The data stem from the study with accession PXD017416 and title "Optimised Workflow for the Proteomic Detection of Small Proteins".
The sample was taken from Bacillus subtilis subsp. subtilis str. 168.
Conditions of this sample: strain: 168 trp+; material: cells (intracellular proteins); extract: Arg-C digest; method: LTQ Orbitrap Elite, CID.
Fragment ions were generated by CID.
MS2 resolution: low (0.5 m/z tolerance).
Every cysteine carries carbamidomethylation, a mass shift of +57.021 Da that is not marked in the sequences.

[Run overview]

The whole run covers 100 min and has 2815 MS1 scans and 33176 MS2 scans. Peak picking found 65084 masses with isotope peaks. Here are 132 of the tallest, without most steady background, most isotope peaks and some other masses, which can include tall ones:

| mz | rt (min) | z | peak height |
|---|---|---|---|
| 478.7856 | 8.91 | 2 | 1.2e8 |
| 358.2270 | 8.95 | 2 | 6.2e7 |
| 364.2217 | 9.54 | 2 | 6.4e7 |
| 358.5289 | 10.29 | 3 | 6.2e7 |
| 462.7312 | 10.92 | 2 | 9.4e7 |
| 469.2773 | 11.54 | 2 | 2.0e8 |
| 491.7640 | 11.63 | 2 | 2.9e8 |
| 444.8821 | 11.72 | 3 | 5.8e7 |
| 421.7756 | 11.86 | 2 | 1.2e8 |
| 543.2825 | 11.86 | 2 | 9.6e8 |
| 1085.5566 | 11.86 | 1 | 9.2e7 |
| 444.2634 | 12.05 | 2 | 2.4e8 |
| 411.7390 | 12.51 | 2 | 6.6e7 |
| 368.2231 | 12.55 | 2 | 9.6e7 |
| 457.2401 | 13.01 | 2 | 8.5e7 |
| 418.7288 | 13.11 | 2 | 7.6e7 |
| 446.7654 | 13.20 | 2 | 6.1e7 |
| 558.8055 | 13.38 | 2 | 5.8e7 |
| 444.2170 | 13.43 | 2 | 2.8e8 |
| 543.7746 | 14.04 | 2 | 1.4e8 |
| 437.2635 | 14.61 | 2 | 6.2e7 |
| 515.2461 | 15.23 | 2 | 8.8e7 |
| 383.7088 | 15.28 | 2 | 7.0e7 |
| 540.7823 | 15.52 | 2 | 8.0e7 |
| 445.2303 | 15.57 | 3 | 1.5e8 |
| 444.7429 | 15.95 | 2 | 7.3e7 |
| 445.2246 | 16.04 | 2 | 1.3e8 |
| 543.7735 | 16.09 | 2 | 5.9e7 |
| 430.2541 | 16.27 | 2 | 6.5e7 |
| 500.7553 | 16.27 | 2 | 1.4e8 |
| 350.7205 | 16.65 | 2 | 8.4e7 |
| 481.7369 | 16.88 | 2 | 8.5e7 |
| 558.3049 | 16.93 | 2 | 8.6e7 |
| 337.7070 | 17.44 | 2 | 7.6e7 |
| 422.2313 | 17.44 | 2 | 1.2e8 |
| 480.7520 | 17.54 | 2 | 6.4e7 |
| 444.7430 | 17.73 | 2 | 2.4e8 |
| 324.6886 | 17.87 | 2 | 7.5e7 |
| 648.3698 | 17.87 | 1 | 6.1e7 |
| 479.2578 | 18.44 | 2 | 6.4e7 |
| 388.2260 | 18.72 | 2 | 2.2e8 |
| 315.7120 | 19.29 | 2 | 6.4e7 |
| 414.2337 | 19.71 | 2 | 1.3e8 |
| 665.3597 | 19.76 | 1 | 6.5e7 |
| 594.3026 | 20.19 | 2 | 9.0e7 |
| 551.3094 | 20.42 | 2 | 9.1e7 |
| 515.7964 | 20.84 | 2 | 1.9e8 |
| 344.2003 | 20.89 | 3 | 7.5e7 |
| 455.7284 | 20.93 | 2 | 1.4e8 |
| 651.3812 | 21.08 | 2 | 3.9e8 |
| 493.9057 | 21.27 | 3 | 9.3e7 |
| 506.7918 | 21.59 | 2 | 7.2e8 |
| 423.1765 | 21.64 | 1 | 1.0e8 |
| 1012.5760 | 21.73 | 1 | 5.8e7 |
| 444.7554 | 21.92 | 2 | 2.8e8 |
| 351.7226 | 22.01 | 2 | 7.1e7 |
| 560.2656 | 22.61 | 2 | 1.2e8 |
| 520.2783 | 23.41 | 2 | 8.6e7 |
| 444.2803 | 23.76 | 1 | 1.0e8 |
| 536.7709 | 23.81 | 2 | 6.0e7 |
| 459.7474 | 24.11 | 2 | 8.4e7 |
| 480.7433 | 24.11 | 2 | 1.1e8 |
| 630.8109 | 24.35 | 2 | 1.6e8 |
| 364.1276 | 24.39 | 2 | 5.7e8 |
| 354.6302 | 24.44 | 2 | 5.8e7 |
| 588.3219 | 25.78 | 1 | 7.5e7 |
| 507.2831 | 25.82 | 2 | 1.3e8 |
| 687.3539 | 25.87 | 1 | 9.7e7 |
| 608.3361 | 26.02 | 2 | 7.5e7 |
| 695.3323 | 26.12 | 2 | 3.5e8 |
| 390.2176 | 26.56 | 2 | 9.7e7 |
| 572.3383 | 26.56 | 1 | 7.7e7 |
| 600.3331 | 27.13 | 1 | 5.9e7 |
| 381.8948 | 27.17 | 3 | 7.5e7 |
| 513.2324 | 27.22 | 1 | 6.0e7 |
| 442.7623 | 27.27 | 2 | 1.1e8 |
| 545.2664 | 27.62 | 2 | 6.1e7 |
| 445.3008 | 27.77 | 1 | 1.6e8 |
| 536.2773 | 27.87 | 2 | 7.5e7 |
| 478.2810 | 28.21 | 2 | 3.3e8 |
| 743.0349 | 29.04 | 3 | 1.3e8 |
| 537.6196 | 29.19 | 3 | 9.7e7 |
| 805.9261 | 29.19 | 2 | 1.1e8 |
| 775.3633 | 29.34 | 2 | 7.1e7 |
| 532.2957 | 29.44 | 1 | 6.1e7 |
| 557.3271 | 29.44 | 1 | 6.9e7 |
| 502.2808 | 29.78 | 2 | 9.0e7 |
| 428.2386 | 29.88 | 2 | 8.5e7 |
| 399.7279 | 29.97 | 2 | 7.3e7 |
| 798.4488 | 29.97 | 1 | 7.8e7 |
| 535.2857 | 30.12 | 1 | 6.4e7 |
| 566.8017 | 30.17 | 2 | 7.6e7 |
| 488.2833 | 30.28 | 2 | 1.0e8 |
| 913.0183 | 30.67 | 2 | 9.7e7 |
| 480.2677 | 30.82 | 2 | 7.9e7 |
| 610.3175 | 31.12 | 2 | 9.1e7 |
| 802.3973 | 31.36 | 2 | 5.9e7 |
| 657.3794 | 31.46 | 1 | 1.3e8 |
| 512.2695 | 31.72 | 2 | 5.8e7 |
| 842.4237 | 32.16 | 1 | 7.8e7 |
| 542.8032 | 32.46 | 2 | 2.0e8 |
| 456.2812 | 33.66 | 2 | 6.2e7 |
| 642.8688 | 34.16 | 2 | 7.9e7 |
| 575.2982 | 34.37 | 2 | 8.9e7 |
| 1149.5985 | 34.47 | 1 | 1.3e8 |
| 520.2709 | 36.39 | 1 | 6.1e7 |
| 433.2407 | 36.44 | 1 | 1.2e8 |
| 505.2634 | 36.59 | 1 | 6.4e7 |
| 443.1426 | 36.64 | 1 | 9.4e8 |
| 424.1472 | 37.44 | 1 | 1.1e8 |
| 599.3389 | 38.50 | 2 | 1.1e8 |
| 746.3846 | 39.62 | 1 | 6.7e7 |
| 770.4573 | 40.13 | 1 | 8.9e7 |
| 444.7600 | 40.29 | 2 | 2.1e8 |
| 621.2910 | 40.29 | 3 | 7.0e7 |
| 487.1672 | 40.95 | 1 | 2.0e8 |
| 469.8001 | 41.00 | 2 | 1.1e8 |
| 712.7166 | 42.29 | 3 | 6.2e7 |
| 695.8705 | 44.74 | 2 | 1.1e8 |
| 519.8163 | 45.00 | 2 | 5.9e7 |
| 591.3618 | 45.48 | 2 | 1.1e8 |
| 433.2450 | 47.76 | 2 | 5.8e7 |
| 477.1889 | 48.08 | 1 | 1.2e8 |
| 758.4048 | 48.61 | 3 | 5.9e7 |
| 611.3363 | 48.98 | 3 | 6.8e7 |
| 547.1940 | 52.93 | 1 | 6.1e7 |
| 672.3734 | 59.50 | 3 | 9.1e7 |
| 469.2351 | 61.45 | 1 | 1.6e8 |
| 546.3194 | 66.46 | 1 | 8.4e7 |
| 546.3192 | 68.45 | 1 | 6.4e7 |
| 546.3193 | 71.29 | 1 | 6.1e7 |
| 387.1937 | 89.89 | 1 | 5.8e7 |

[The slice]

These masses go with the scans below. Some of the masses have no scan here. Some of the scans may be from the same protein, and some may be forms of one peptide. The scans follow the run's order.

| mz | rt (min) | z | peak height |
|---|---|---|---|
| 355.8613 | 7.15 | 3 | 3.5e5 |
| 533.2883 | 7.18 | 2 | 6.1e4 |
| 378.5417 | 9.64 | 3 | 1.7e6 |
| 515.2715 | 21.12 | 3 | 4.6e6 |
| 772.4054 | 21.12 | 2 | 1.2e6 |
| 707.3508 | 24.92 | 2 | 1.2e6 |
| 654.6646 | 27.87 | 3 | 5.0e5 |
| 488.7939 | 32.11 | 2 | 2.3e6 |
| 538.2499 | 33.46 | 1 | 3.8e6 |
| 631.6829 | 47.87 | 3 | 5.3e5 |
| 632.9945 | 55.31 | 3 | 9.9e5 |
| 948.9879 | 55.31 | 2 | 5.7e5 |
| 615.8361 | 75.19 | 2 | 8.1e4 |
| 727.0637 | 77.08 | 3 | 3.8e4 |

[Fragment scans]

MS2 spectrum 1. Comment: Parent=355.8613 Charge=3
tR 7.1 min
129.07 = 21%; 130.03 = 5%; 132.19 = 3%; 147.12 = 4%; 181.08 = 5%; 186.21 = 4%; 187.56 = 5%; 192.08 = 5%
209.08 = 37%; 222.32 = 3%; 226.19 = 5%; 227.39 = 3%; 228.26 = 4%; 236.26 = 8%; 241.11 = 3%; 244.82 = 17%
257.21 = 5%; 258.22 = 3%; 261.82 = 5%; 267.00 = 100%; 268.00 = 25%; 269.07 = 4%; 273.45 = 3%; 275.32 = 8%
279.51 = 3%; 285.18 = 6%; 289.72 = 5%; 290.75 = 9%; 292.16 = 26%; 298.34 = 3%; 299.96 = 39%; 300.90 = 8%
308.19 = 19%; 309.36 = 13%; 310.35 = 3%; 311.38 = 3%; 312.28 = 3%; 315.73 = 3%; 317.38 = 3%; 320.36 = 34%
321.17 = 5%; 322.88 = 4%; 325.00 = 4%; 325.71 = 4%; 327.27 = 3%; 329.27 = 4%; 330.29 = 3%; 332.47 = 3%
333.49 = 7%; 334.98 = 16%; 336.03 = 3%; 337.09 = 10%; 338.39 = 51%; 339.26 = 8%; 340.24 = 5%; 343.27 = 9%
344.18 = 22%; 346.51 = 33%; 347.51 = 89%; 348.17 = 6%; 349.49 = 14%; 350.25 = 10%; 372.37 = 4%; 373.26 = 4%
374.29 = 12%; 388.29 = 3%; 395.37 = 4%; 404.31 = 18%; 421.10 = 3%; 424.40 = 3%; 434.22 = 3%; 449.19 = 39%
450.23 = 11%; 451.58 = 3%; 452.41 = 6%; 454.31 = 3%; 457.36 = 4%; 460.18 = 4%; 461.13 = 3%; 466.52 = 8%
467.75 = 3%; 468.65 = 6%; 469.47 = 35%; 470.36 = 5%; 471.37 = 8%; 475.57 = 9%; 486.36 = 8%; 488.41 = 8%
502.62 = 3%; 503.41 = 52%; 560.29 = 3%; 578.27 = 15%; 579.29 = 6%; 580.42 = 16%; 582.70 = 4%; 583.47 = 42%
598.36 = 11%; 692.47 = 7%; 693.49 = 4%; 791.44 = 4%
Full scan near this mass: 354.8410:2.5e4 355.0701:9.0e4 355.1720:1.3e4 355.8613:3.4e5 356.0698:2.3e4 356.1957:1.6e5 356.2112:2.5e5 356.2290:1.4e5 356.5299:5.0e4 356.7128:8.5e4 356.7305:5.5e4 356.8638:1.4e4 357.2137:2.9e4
Suggested sequence: RYEENVKK
Probability correct: 0.99
Source protein: Cytidylate kinase (cmk, P38493)
What each peak is: 129.07 = a1 or y1-H2O, 147.12 = y1, 244.82 = y4++, 275.32 = y2, 292.16 = a2, 320.36 = b2, 346.51 = b5++, 374.29 = y3, 449.19 = b3, 450.23 = b3 isotope, 488.41 = y4, 578.27 = b4, 579.29 = b4 isotope, 791.44 = b6

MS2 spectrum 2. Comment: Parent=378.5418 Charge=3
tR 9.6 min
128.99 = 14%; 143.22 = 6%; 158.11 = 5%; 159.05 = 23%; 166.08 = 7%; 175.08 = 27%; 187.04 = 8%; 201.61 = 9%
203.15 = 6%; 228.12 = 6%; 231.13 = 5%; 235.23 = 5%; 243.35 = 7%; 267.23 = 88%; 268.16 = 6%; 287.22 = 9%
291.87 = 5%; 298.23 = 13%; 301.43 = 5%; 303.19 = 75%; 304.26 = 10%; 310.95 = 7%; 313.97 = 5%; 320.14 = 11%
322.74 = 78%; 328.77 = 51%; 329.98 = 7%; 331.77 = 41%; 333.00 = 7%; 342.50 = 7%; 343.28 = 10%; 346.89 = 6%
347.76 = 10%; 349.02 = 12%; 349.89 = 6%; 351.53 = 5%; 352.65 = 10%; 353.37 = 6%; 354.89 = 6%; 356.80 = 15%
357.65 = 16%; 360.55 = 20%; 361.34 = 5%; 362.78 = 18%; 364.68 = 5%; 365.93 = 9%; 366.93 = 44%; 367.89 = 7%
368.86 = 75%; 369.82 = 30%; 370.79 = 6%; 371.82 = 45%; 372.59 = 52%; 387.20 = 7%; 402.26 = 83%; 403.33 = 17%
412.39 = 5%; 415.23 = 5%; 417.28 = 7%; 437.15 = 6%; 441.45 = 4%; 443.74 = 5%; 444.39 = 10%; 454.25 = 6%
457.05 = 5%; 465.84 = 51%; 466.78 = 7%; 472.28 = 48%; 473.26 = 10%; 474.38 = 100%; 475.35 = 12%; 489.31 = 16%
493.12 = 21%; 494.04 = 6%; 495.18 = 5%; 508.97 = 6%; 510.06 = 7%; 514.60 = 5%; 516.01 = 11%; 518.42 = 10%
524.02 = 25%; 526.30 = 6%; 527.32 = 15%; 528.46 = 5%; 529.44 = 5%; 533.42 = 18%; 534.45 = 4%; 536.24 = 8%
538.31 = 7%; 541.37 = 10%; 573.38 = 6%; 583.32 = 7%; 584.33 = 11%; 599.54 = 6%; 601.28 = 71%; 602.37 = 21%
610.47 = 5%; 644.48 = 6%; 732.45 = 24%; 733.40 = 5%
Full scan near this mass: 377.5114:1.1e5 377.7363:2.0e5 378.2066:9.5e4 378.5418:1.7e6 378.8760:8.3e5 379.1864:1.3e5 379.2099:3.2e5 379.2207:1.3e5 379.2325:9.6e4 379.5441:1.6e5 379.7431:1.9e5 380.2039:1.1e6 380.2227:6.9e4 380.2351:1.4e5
Suggested sequence: SVREEMVKR
Probability correct: 0.99
Source protein: Cytidylate kinase (cmk, P38493)
What each peak is: 159.05 = a2, 175.08 = y1, 187.04 = b2, 201.61 = y3++, 267.23 = y4++, 303.19 = y2, 331.77 = y5++, 343.28 = b3, 357.65 = b6-H2O++, 366.93 = b6++, 372.59 = precursor-H2O+++, 402.26 = y3, 403.33 = y3 isotope, 472.28 = b4, 473.26 = b4 isotope, 474.38 = y7++, 524.02 = y8++, 533.42 = y4, 534.45 = y4 isotope, 601.28 = b5, 602.37 = b5 isotope, 732.45 = b6, 733.40 = b6 isotope

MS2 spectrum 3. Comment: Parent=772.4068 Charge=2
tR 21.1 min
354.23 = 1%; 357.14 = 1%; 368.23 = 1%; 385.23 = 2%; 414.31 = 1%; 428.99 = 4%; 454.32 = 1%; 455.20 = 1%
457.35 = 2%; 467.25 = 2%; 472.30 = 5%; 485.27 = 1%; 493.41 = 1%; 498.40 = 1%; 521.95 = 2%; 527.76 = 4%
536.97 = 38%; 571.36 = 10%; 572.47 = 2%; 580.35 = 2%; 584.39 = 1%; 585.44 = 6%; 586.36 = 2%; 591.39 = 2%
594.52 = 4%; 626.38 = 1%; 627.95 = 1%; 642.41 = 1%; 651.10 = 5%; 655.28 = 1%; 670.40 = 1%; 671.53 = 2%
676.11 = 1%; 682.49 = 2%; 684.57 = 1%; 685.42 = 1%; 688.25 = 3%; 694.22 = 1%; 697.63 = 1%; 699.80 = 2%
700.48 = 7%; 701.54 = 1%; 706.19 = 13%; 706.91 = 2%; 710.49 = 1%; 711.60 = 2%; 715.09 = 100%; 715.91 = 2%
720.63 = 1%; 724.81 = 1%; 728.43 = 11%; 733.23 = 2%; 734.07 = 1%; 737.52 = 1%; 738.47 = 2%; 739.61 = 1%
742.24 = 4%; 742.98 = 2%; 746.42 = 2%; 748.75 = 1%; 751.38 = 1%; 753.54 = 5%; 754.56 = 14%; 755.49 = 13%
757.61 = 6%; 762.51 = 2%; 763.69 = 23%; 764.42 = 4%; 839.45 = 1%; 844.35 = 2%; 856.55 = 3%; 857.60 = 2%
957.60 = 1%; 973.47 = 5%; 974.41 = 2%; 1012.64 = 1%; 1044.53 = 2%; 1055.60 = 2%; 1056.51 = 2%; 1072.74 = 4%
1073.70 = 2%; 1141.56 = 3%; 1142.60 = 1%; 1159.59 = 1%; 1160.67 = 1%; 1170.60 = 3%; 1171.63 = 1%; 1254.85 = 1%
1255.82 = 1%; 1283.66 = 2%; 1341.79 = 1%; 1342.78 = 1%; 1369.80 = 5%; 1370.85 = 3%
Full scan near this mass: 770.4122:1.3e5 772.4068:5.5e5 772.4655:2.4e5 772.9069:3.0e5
Suggested sequence: DKLDSEREVSPLR
Probability correct: 0.99
Source protein: Cytidylate kinase (cmk, P38493)
What each peak is: 385.23 = y3, 428.99 = y7++, 536.97 = y9++ or b9++, 571.36 = y5, 572.47 = y5 isotope, 585.44 = y10-H2O++, 594.52 = y10++, 651.10 = y11++, 688.25 = b6, 700.48 = y6, 701.54 = y6 isotope, 706.19 = y12-H2O++, 715.09 = y12++, 763.69 = precursor-H2O++, 856.55 = y7, 857.60 = y7 isotope, 973.47 = b8, 974.41 = b8 isotope, 1141.56 = b10-H2O, 1170.60 = y10-NH3, 1171.63 = y10-NH3 isotope, 1369.80 = b12, 1370.85 = b12 isotope

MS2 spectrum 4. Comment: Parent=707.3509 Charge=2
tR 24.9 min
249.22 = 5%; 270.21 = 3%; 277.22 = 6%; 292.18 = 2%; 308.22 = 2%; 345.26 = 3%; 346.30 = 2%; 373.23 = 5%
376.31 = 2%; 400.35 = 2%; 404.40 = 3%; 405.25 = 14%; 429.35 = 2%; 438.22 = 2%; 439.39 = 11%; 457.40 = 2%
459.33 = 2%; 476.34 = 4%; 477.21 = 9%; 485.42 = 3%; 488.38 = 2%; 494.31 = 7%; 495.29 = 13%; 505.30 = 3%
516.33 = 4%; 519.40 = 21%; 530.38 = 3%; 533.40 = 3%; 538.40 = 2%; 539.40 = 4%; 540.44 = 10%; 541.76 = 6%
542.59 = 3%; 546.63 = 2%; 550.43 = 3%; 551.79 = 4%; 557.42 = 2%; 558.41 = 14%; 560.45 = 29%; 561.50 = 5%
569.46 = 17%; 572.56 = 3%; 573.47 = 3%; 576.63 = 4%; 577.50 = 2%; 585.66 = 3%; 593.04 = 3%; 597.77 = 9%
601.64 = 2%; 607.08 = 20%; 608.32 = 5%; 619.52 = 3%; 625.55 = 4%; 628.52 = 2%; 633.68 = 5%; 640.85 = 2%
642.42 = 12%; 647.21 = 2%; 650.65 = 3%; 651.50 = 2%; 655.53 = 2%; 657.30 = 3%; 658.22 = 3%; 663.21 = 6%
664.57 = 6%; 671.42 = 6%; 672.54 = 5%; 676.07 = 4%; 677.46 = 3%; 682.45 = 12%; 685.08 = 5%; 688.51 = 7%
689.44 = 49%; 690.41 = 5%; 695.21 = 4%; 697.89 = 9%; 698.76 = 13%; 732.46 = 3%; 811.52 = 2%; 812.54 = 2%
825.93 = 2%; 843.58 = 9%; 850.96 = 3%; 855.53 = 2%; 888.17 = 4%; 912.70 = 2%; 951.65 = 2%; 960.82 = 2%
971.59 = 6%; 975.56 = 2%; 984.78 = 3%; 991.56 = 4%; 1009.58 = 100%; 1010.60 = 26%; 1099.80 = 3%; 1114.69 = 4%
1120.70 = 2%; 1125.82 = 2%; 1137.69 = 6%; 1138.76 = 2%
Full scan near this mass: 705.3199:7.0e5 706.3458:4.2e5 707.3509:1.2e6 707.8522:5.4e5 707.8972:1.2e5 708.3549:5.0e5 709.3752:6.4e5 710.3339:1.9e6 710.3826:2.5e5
Suggested sequence: LYQPTEGSVTYR
Probability correct: 0.99
Source protein: Putative oligopeptide transport ATP-binding protein YkfD (ykfD, C0SP98)
What each peak is: 249.22 = a2, 277.22 = b2, 405.25 = b3, 439.39 = y3, 485.42 = b4-NH3, 538.40 = y4, 560.45 = y10-H2O++, 569.46 = y10++, 625.55 = y5, 682.45 = y6, 698.76 = precursor-H2O++, 732.46 = b6, 811.52 = y7, 975.56 = b9, 991.56 = y9-H2O, 1009.58 = y9, 1010.60 = y9 isotope, 1137.69 = y10, 1138.76 = y10 isotope

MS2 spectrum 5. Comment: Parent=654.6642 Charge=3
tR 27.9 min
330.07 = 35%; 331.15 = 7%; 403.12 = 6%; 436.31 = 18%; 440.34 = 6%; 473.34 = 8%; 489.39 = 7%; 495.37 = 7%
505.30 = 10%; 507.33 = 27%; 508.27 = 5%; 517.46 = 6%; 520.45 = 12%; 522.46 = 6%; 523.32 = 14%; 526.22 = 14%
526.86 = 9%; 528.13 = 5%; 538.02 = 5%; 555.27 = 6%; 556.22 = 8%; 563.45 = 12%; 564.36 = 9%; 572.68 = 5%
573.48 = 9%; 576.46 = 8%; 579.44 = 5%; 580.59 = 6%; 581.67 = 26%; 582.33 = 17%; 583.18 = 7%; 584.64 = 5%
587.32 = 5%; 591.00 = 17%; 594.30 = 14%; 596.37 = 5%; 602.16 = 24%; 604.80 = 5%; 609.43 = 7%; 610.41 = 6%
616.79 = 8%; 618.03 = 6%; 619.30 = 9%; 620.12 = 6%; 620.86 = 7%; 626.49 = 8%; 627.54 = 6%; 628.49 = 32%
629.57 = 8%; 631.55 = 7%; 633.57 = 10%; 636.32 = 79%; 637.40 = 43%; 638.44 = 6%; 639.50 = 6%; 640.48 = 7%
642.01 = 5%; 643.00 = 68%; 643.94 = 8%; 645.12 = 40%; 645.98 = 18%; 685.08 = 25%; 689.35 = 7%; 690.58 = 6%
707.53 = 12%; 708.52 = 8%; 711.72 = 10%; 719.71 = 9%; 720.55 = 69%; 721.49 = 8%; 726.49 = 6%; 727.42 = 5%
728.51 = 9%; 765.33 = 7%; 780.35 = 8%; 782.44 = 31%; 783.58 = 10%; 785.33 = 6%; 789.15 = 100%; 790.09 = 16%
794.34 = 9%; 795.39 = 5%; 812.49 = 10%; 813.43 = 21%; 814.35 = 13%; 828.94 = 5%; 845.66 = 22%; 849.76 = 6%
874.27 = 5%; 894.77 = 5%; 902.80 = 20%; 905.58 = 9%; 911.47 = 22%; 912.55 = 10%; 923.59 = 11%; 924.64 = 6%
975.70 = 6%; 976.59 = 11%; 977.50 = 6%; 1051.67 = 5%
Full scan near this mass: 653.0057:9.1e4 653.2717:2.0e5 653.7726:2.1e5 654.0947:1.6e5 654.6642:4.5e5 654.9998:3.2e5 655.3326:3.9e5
Suggested sequence: GTNLHALSEKEQFAFNR
Probability correct: 0.99
Source protein: Putative oligopeptide transport ATP-binding protein YkfD (ykfD, C0SP98)
What each peak is: 436.31 = y3, 505.30 = b5-H2O, 507.33 = y4, 508.27 = y4 isotope, 520.45 = y8++, 523.32 = b5, 591.00 = b11++, 594.30 = b6, 628.49 = y10++, 685.08 = y11++, 707.53 = b7, 720.55 = y12++, 728.51 = b13++, 782.44 = y6, 783.58 = y6 isotope, 789.15 = y13++, 845.66 = y14++, 902.80 = y15++, 911.47 = y7, 912.55 = y7 isotope, 923.59 = b9, 924.64 = b9 isotope, 1051.67 = b10

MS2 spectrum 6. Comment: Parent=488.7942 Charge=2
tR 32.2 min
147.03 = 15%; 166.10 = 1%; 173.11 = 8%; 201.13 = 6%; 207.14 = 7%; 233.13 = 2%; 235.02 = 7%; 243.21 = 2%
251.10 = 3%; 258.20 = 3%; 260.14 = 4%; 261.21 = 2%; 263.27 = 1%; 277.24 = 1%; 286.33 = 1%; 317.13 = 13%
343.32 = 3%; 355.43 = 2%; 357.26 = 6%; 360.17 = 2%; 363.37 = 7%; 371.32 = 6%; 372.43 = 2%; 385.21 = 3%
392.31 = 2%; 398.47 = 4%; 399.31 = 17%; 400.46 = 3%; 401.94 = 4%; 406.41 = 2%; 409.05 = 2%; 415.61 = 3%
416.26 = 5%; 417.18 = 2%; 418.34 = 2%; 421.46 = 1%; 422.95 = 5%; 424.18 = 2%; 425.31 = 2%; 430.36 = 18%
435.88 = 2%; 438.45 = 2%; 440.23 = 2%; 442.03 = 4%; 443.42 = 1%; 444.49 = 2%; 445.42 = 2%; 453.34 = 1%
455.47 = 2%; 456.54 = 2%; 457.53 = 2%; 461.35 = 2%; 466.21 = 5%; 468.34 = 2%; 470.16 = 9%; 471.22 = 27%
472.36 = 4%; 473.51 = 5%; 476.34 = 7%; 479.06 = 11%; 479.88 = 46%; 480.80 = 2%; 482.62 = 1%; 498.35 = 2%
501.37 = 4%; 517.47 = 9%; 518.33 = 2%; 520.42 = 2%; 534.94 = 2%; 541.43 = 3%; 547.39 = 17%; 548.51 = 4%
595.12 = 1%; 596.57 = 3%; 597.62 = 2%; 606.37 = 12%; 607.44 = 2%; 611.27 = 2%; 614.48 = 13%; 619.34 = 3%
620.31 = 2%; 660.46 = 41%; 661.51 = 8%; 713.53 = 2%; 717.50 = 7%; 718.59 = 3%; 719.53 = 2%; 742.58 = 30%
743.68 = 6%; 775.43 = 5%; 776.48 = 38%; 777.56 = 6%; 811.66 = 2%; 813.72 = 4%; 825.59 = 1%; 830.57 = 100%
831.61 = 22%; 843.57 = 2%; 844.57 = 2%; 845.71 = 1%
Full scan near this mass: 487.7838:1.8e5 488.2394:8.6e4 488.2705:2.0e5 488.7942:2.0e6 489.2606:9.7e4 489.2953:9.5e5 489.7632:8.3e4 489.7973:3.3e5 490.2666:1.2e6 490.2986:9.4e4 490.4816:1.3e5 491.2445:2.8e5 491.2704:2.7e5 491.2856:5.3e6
Suggested sequence: YAKIALGIQ
Probability correct: 0.99
Source protein: Fe-S protein maturation auxiliary factor YitW (yitW, P70949)
What each peak is: 147.03 = y1, 207.14 = a2, 260.14 = y2, 317.13 = y3, 430.36 = y4, 476.34 = b4, 479.88 = precursor-H2O++, 501.37 = y5, 547.39 = b5, 548.51 = b5 isotope, 614.48 = y6, 660.46 = b6, 661.51 = b6 isotope, 717.50 = b7, 718.59 = b7 isotope, 742.58 = y7, 743.68 = y7 isotope, 830.57 = b8, 831.61 = b8 isotope

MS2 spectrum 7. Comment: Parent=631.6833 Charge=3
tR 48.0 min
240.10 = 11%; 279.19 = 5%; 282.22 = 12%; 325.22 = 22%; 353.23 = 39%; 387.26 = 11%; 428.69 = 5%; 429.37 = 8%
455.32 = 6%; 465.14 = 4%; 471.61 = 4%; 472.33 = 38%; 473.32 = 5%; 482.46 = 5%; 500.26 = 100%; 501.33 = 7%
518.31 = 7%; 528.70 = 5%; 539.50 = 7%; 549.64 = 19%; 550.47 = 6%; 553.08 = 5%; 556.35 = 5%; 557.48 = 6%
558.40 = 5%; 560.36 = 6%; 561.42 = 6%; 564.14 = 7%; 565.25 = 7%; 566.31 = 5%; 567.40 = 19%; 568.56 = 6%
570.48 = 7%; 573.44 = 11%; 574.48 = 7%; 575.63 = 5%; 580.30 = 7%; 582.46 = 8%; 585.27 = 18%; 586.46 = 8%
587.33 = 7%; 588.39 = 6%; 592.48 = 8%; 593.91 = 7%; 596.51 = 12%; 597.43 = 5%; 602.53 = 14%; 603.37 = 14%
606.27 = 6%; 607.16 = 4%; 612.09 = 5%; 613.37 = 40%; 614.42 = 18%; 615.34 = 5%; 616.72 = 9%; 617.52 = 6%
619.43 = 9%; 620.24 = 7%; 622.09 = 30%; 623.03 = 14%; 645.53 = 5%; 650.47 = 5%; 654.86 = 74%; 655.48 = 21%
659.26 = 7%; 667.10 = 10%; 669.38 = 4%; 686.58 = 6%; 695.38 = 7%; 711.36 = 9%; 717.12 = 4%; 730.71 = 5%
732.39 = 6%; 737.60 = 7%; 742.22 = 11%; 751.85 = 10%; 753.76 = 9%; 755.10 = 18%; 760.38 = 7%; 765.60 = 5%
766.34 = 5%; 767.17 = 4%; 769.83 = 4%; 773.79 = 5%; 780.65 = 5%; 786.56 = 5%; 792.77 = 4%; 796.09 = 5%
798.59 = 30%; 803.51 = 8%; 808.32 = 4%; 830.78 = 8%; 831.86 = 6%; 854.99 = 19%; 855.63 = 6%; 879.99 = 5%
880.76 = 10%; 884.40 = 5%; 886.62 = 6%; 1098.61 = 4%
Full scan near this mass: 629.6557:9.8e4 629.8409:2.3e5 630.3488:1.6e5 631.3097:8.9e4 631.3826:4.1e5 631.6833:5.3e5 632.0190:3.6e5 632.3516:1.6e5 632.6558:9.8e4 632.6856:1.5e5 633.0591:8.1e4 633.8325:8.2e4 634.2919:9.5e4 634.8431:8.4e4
Suggested sequence: ALLSSIPIPDPELEDKR
Probability correct: 0.99
Source protein: Putative oligopeptide transport ATP-binding protein YkfD (ykfD, C0SP98)
What each peak is: 472.33 = b5, 473.32 = b5 isotope, 549.64 = y9++, 567.40 = b6-H2O, 568.56 = b6-H2O isotope, 585.27 = b6, 586.46 = b6 isotope, 654.86 = y11++, 711.36 = y12++, 755.10 = y13++, 798.59 = y14++, 854.99 = y15++, 1098.61 = y9

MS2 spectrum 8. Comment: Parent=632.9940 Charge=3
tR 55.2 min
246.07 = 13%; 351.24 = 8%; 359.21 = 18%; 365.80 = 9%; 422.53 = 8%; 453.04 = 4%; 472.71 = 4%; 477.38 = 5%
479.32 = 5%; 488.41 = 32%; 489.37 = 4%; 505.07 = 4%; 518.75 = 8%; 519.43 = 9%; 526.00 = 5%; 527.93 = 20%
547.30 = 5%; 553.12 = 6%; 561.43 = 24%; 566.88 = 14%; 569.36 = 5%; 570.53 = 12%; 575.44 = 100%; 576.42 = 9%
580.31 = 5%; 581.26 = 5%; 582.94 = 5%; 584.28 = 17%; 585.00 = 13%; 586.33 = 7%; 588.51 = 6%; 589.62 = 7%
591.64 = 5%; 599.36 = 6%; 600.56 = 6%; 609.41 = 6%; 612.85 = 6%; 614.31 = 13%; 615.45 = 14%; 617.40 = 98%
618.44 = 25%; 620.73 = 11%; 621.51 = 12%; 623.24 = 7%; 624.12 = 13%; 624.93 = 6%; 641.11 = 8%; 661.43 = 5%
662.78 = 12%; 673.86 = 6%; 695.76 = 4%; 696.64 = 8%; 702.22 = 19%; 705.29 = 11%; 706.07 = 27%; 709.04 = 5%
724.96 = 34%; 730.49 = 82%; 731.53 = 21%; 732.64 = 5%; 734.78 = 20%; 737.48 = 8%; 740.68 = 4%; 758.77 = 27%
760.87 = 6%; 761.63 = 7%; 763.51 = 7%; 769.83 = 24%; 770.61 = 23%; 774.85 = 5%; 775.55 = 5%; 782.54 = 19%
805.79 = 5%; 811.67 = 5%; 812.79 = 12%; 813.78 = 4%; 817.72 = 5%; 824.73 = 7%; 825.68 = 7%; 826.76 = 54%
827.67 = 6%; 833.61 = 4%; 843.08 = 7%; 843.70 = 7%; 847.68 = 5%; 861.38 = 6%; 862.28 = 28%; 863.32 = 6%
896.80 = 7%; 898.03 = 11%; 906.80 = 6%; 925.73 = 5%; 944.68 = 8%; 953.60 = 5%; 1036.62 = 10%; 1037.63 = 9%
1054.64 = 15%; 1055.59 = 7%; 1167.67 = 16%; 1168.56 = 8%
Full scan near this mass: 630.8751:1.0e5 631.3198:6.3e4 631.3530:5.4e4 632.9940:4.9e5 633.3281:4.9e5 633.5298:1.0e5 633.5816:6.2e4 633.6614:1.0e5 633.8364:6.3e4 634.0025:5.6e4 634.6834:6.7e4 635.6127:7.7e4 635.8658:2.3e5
Suggested sequence: KGFDVNYETLIEEIAR
Probability correct: 0.99
Source protein: Cytidylate kinase (cmk, P38493)
What each peak is: 359.21 = y3, 365.80 = y6++, 477.38 = b8++, 488.41 = y4, 489.37 = y4 isotope, 527.93 = b9++, 547.30 = b5, 575.44 = b10-H2O++, 584.28 = b10++, 599.36 = y5-H2O, 617.40 = y5, 618.44 = y5 isotope, 641.11 = b11++, 661.43 = b6, 696.64 = b12-H2O++, 705.29 = b12++, 724.96 = y12++, 730.49 = y6, 731.53 = y6 isotope, 769.83 = b13++, 826.76 = b14++, 843.70 = y7, 862.28 = b15++, 944.68 = y8, 953.60 = b8, 1054.64 = b9, 1055.59 = b9 isotope, 1167.67 = b10, 1168.56 = b10 isotope

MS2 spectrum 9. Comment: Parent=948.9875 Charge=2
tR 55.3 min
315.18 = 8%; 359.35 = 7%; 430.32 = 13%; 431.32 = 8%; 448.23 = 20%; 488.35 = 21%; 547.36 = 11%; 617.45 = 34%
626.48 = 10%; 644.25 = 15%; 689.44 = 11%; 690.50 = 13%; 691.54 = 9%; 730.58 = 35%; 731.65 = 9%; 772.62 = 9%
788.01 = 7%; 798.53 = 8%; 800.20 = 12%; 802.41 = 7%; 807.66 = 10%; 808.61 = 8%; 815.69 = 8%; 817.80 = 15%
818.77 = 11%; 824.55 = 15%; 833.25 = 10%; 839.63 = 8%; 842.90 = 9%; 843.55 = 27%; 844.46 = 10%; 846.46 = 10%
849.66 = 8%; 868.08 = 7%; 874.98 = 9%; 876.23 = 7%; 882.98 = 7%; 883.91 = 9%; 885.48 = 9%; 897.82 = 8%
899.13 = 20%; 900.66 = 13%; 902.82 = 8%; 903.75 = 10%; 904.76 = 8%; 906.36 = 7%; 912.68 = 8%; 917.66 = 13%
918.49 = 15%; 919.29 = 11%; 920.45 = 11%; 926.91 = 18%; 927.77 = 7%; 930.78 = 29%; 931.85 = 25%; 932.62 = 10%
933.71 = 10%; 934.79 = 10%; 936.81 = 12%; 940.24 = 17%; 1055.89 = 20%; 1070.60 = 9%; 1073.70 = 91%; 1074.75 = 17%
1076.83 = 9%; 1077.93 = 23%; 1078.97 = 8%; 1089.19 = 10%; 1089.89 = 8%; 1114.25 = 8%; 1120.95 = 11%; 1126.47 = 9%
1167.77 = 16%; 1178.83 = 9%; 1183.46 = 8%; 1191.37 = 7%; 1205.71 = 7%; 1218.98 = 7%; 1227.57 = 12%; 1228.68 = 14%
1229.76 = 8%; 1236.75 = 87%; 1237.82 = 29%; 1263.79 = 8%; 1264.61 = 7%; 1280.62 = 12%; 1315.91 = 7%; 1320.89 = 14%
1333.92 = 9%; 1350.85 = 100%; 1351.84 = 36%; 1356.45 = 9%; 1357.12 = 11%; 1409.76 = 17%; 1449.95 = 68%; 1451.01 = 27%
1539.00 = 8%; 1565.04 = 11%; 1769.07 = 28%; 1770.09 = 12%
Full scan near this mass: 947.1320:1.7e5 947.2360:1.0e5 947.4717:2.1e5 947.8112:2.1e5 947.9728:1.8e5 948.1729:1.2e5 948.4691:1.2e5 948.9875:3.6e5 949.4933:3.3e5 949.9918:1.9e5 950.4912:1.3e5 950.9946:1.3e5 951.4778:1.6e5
The same neutral mass as scan 8, at another charge and at about the same time. The peaks in common include that scan's b5, b10, y3, y4, y5, y6 and y7.
Suggested sequence: KGFDVNYETLIEEIAR
Probability correct: 0.99
Source protein: Cytidylate kinase (cmk, P38493)
What each peak is: 315.18 = b3-H2O, 359.35 = y3, 430.32 = b4-H2O, 448.23 = b4, 488.35 = y4, 547.36 = b5, 617.45 = y5, 730.58 = y6, 731.65 = y6 isotope, 824.55 = b7, 843.55 = y7, 844.46 = y7 isotope, 940.24 = precursor-H2O++, 1073.70 = y9, 1074.75 = y9 isotope, 1167.77 = b10, 1236.75 = y10, 1237.82 = y10 isotope, 1263.79 = b11-NH3, 1264.61 = b11-NH3 isotope, 1280.62 = b11, 1350.85 = y11, 1351.84 = y11 isotope, 1409.76 = b12, 1449.95 = y12, 1451.01 = y12 isotope, 1539.00 = b13, 1565.04 = y13, 1769.07 = y15, 1770.09 = y15 isotope

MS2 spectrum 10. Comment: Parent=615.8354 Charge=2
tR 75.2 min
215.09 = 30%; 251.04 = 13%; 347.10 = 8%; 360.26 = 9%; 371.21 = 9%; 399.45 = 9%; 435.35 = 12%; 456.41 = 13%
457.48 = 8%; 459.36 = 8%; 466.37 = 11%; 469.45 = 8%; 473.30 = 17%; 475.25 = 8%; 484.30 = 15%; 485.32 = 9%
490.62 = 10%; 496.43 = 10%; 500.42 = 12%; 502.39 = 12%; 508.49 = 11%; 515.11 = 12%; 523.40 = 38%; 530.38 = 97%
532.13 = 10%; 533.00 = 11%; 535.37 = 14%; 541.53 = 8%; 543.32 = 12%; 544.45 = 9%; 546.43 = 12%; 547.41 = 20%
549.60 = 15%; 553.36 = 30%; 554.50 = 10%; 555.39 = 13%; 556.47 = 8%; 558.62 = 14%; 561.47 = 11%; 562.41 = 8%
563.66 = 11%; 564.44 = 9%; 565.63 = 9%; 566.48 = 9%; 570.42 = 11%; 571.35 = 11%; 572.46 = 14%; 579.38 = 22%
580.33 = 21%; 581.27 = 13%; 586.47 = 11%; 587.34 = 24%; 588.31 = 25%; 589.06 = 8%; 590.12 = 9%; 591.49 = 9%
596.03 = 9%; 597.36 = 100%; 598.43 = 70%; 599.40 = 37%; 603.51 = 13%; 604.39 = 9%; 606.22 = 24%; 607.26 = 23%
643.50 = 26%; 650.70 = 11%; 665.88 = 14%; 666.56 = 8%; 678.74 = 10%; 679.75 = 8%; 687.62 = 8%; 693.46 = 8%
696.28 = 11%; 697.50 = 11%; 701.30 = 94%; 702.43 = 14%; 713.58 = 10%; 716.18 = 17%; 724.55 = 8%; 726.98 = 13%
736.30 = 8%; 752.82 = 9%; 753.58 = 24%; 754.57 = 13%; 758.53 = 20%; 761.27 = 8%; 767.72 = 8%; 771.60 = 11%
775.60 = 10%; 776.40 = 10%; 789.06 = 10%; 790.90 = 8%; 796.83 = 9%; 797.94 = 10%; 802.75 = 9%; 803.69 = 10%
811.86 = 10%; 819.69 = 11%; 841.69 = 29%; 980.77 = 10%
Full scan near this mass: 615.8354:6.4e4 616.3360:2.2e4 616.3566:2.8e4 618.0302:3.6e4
Suggested sequence: no peptide assigned

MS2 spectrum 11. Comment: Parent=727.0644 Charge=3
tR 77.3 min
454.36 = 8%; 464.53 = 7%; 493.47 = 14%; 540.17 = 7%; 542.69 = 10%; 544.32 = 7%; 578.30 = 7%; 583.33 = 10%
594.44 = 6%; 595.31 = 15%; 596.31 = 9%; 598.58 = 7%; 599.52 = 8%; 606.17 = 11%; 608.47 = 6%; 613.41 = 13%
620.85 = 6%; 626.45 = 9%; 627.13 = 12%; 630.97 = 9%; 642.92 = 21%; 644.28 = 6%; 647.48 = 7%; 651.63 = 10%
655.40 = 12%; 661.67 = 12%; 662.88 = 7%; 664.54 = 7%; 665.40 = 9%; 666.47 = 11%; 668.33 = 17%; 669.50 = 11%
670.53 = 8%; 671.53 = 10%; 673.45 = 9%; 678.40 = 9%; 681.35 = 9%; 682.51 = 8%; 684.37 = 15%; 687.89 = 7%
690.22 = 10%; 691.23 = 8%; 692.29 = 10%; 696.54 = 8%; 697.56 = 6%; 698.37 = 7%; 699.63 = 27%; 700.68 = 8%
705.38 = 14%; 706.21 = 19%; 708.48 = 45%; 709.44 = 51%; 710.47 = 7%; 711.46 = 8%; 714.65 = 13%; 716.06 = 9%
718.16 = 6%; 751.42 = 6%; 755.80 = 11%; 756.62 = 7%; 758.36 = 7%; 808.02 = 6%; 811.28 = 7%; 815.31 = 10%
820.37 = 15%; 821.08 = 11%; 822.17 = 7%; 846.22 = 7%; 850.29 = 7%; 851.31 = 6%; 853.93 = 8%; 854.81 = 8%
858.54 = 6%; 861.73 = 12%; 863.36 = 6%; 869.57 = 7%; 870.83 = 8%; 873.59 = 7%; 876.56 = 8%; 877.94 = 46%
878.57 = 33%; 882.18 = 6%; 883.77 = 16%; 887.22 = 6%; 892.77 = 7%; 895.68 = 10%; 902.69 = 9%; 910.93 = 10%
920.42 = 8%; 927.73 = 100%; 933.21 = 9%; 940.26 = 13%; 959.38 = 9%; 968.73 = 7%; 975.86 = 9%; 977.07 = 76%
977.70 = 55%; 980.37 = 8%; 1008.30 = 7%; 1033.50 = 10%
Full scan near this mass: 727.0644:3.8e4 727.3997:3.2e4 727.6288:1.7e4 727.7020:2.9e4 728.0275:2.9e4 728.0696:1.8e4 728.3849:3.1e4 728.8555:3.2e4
Suggested sequence: LLVVDELLEAVGLHPDFGSR
Probability correct: 0.99
Source protein: Putative oligopeptide transport ATP-binding protein YkfD (ykfD, C0SP98)
What each peak is: 542.69 = y10++, 578.30 = y11++, 626.45 = b12++, 642.92 = y12++, 678.40 = y6, 699.63 = y13++, 815.31 = y7, 820.37 = y15++, 877.94 = y16++, 895.68 = b8, 927.73 = y17++, 977.07 = y18++, 1033.50 = y19++

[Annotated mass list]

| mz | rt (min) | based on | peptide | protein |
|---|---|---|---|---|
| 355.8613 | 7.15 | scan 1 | RYEENVKK | cmk |
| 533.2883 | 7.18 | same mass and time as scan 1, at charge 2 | RYEENVKK | cmk |
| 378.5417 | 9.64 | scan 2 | SVREEMVKR | cmk |
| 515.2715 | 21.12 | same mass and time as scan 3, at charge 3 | DKLDSEREVSPLR | cmk |
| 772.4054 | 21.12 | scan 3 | DKLDSEREVSPLR | cmk |
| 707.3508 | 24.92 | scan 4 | LYQPTEGSVTYR | ykfD |
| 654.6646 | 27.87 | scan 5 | GTNLHALSEKEQFAFNR | ykfD |
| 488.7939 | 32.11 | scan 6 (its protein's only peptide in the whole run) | YAKIALGIQ | yitW (rests on one peptide) |
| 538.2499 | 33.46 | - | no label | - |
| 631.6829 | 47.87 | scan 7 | ALLSSIPIPDPELEDKR | ykfD |
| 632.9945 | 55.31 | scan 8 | KGFDVNYETLIEEIAR | cmk |
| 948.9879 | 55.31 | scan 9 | KGFDVNYETLIEEIAR | cmk |
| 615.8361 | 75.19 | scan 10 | no label | - |
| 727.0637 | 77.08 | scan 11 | LLVVDELLEAVGLHPDFGSR | ykfD |

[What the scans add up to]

- Scans 1, 2, 3, 8 and 9: 4 peptides of Cytidylate kinase (cmk, P38493). These scans cover residues 107-115, 157-179 and 181-193 of its 224 residues.
- Scans 4, 5, 7 and 11: 4 peptides of Putative oligopeptide transport ATP-binding protein YkfD (ykfD, C0SP98). These scans cover residues 60-88, 128-147 and 250-266 of its 329 residues.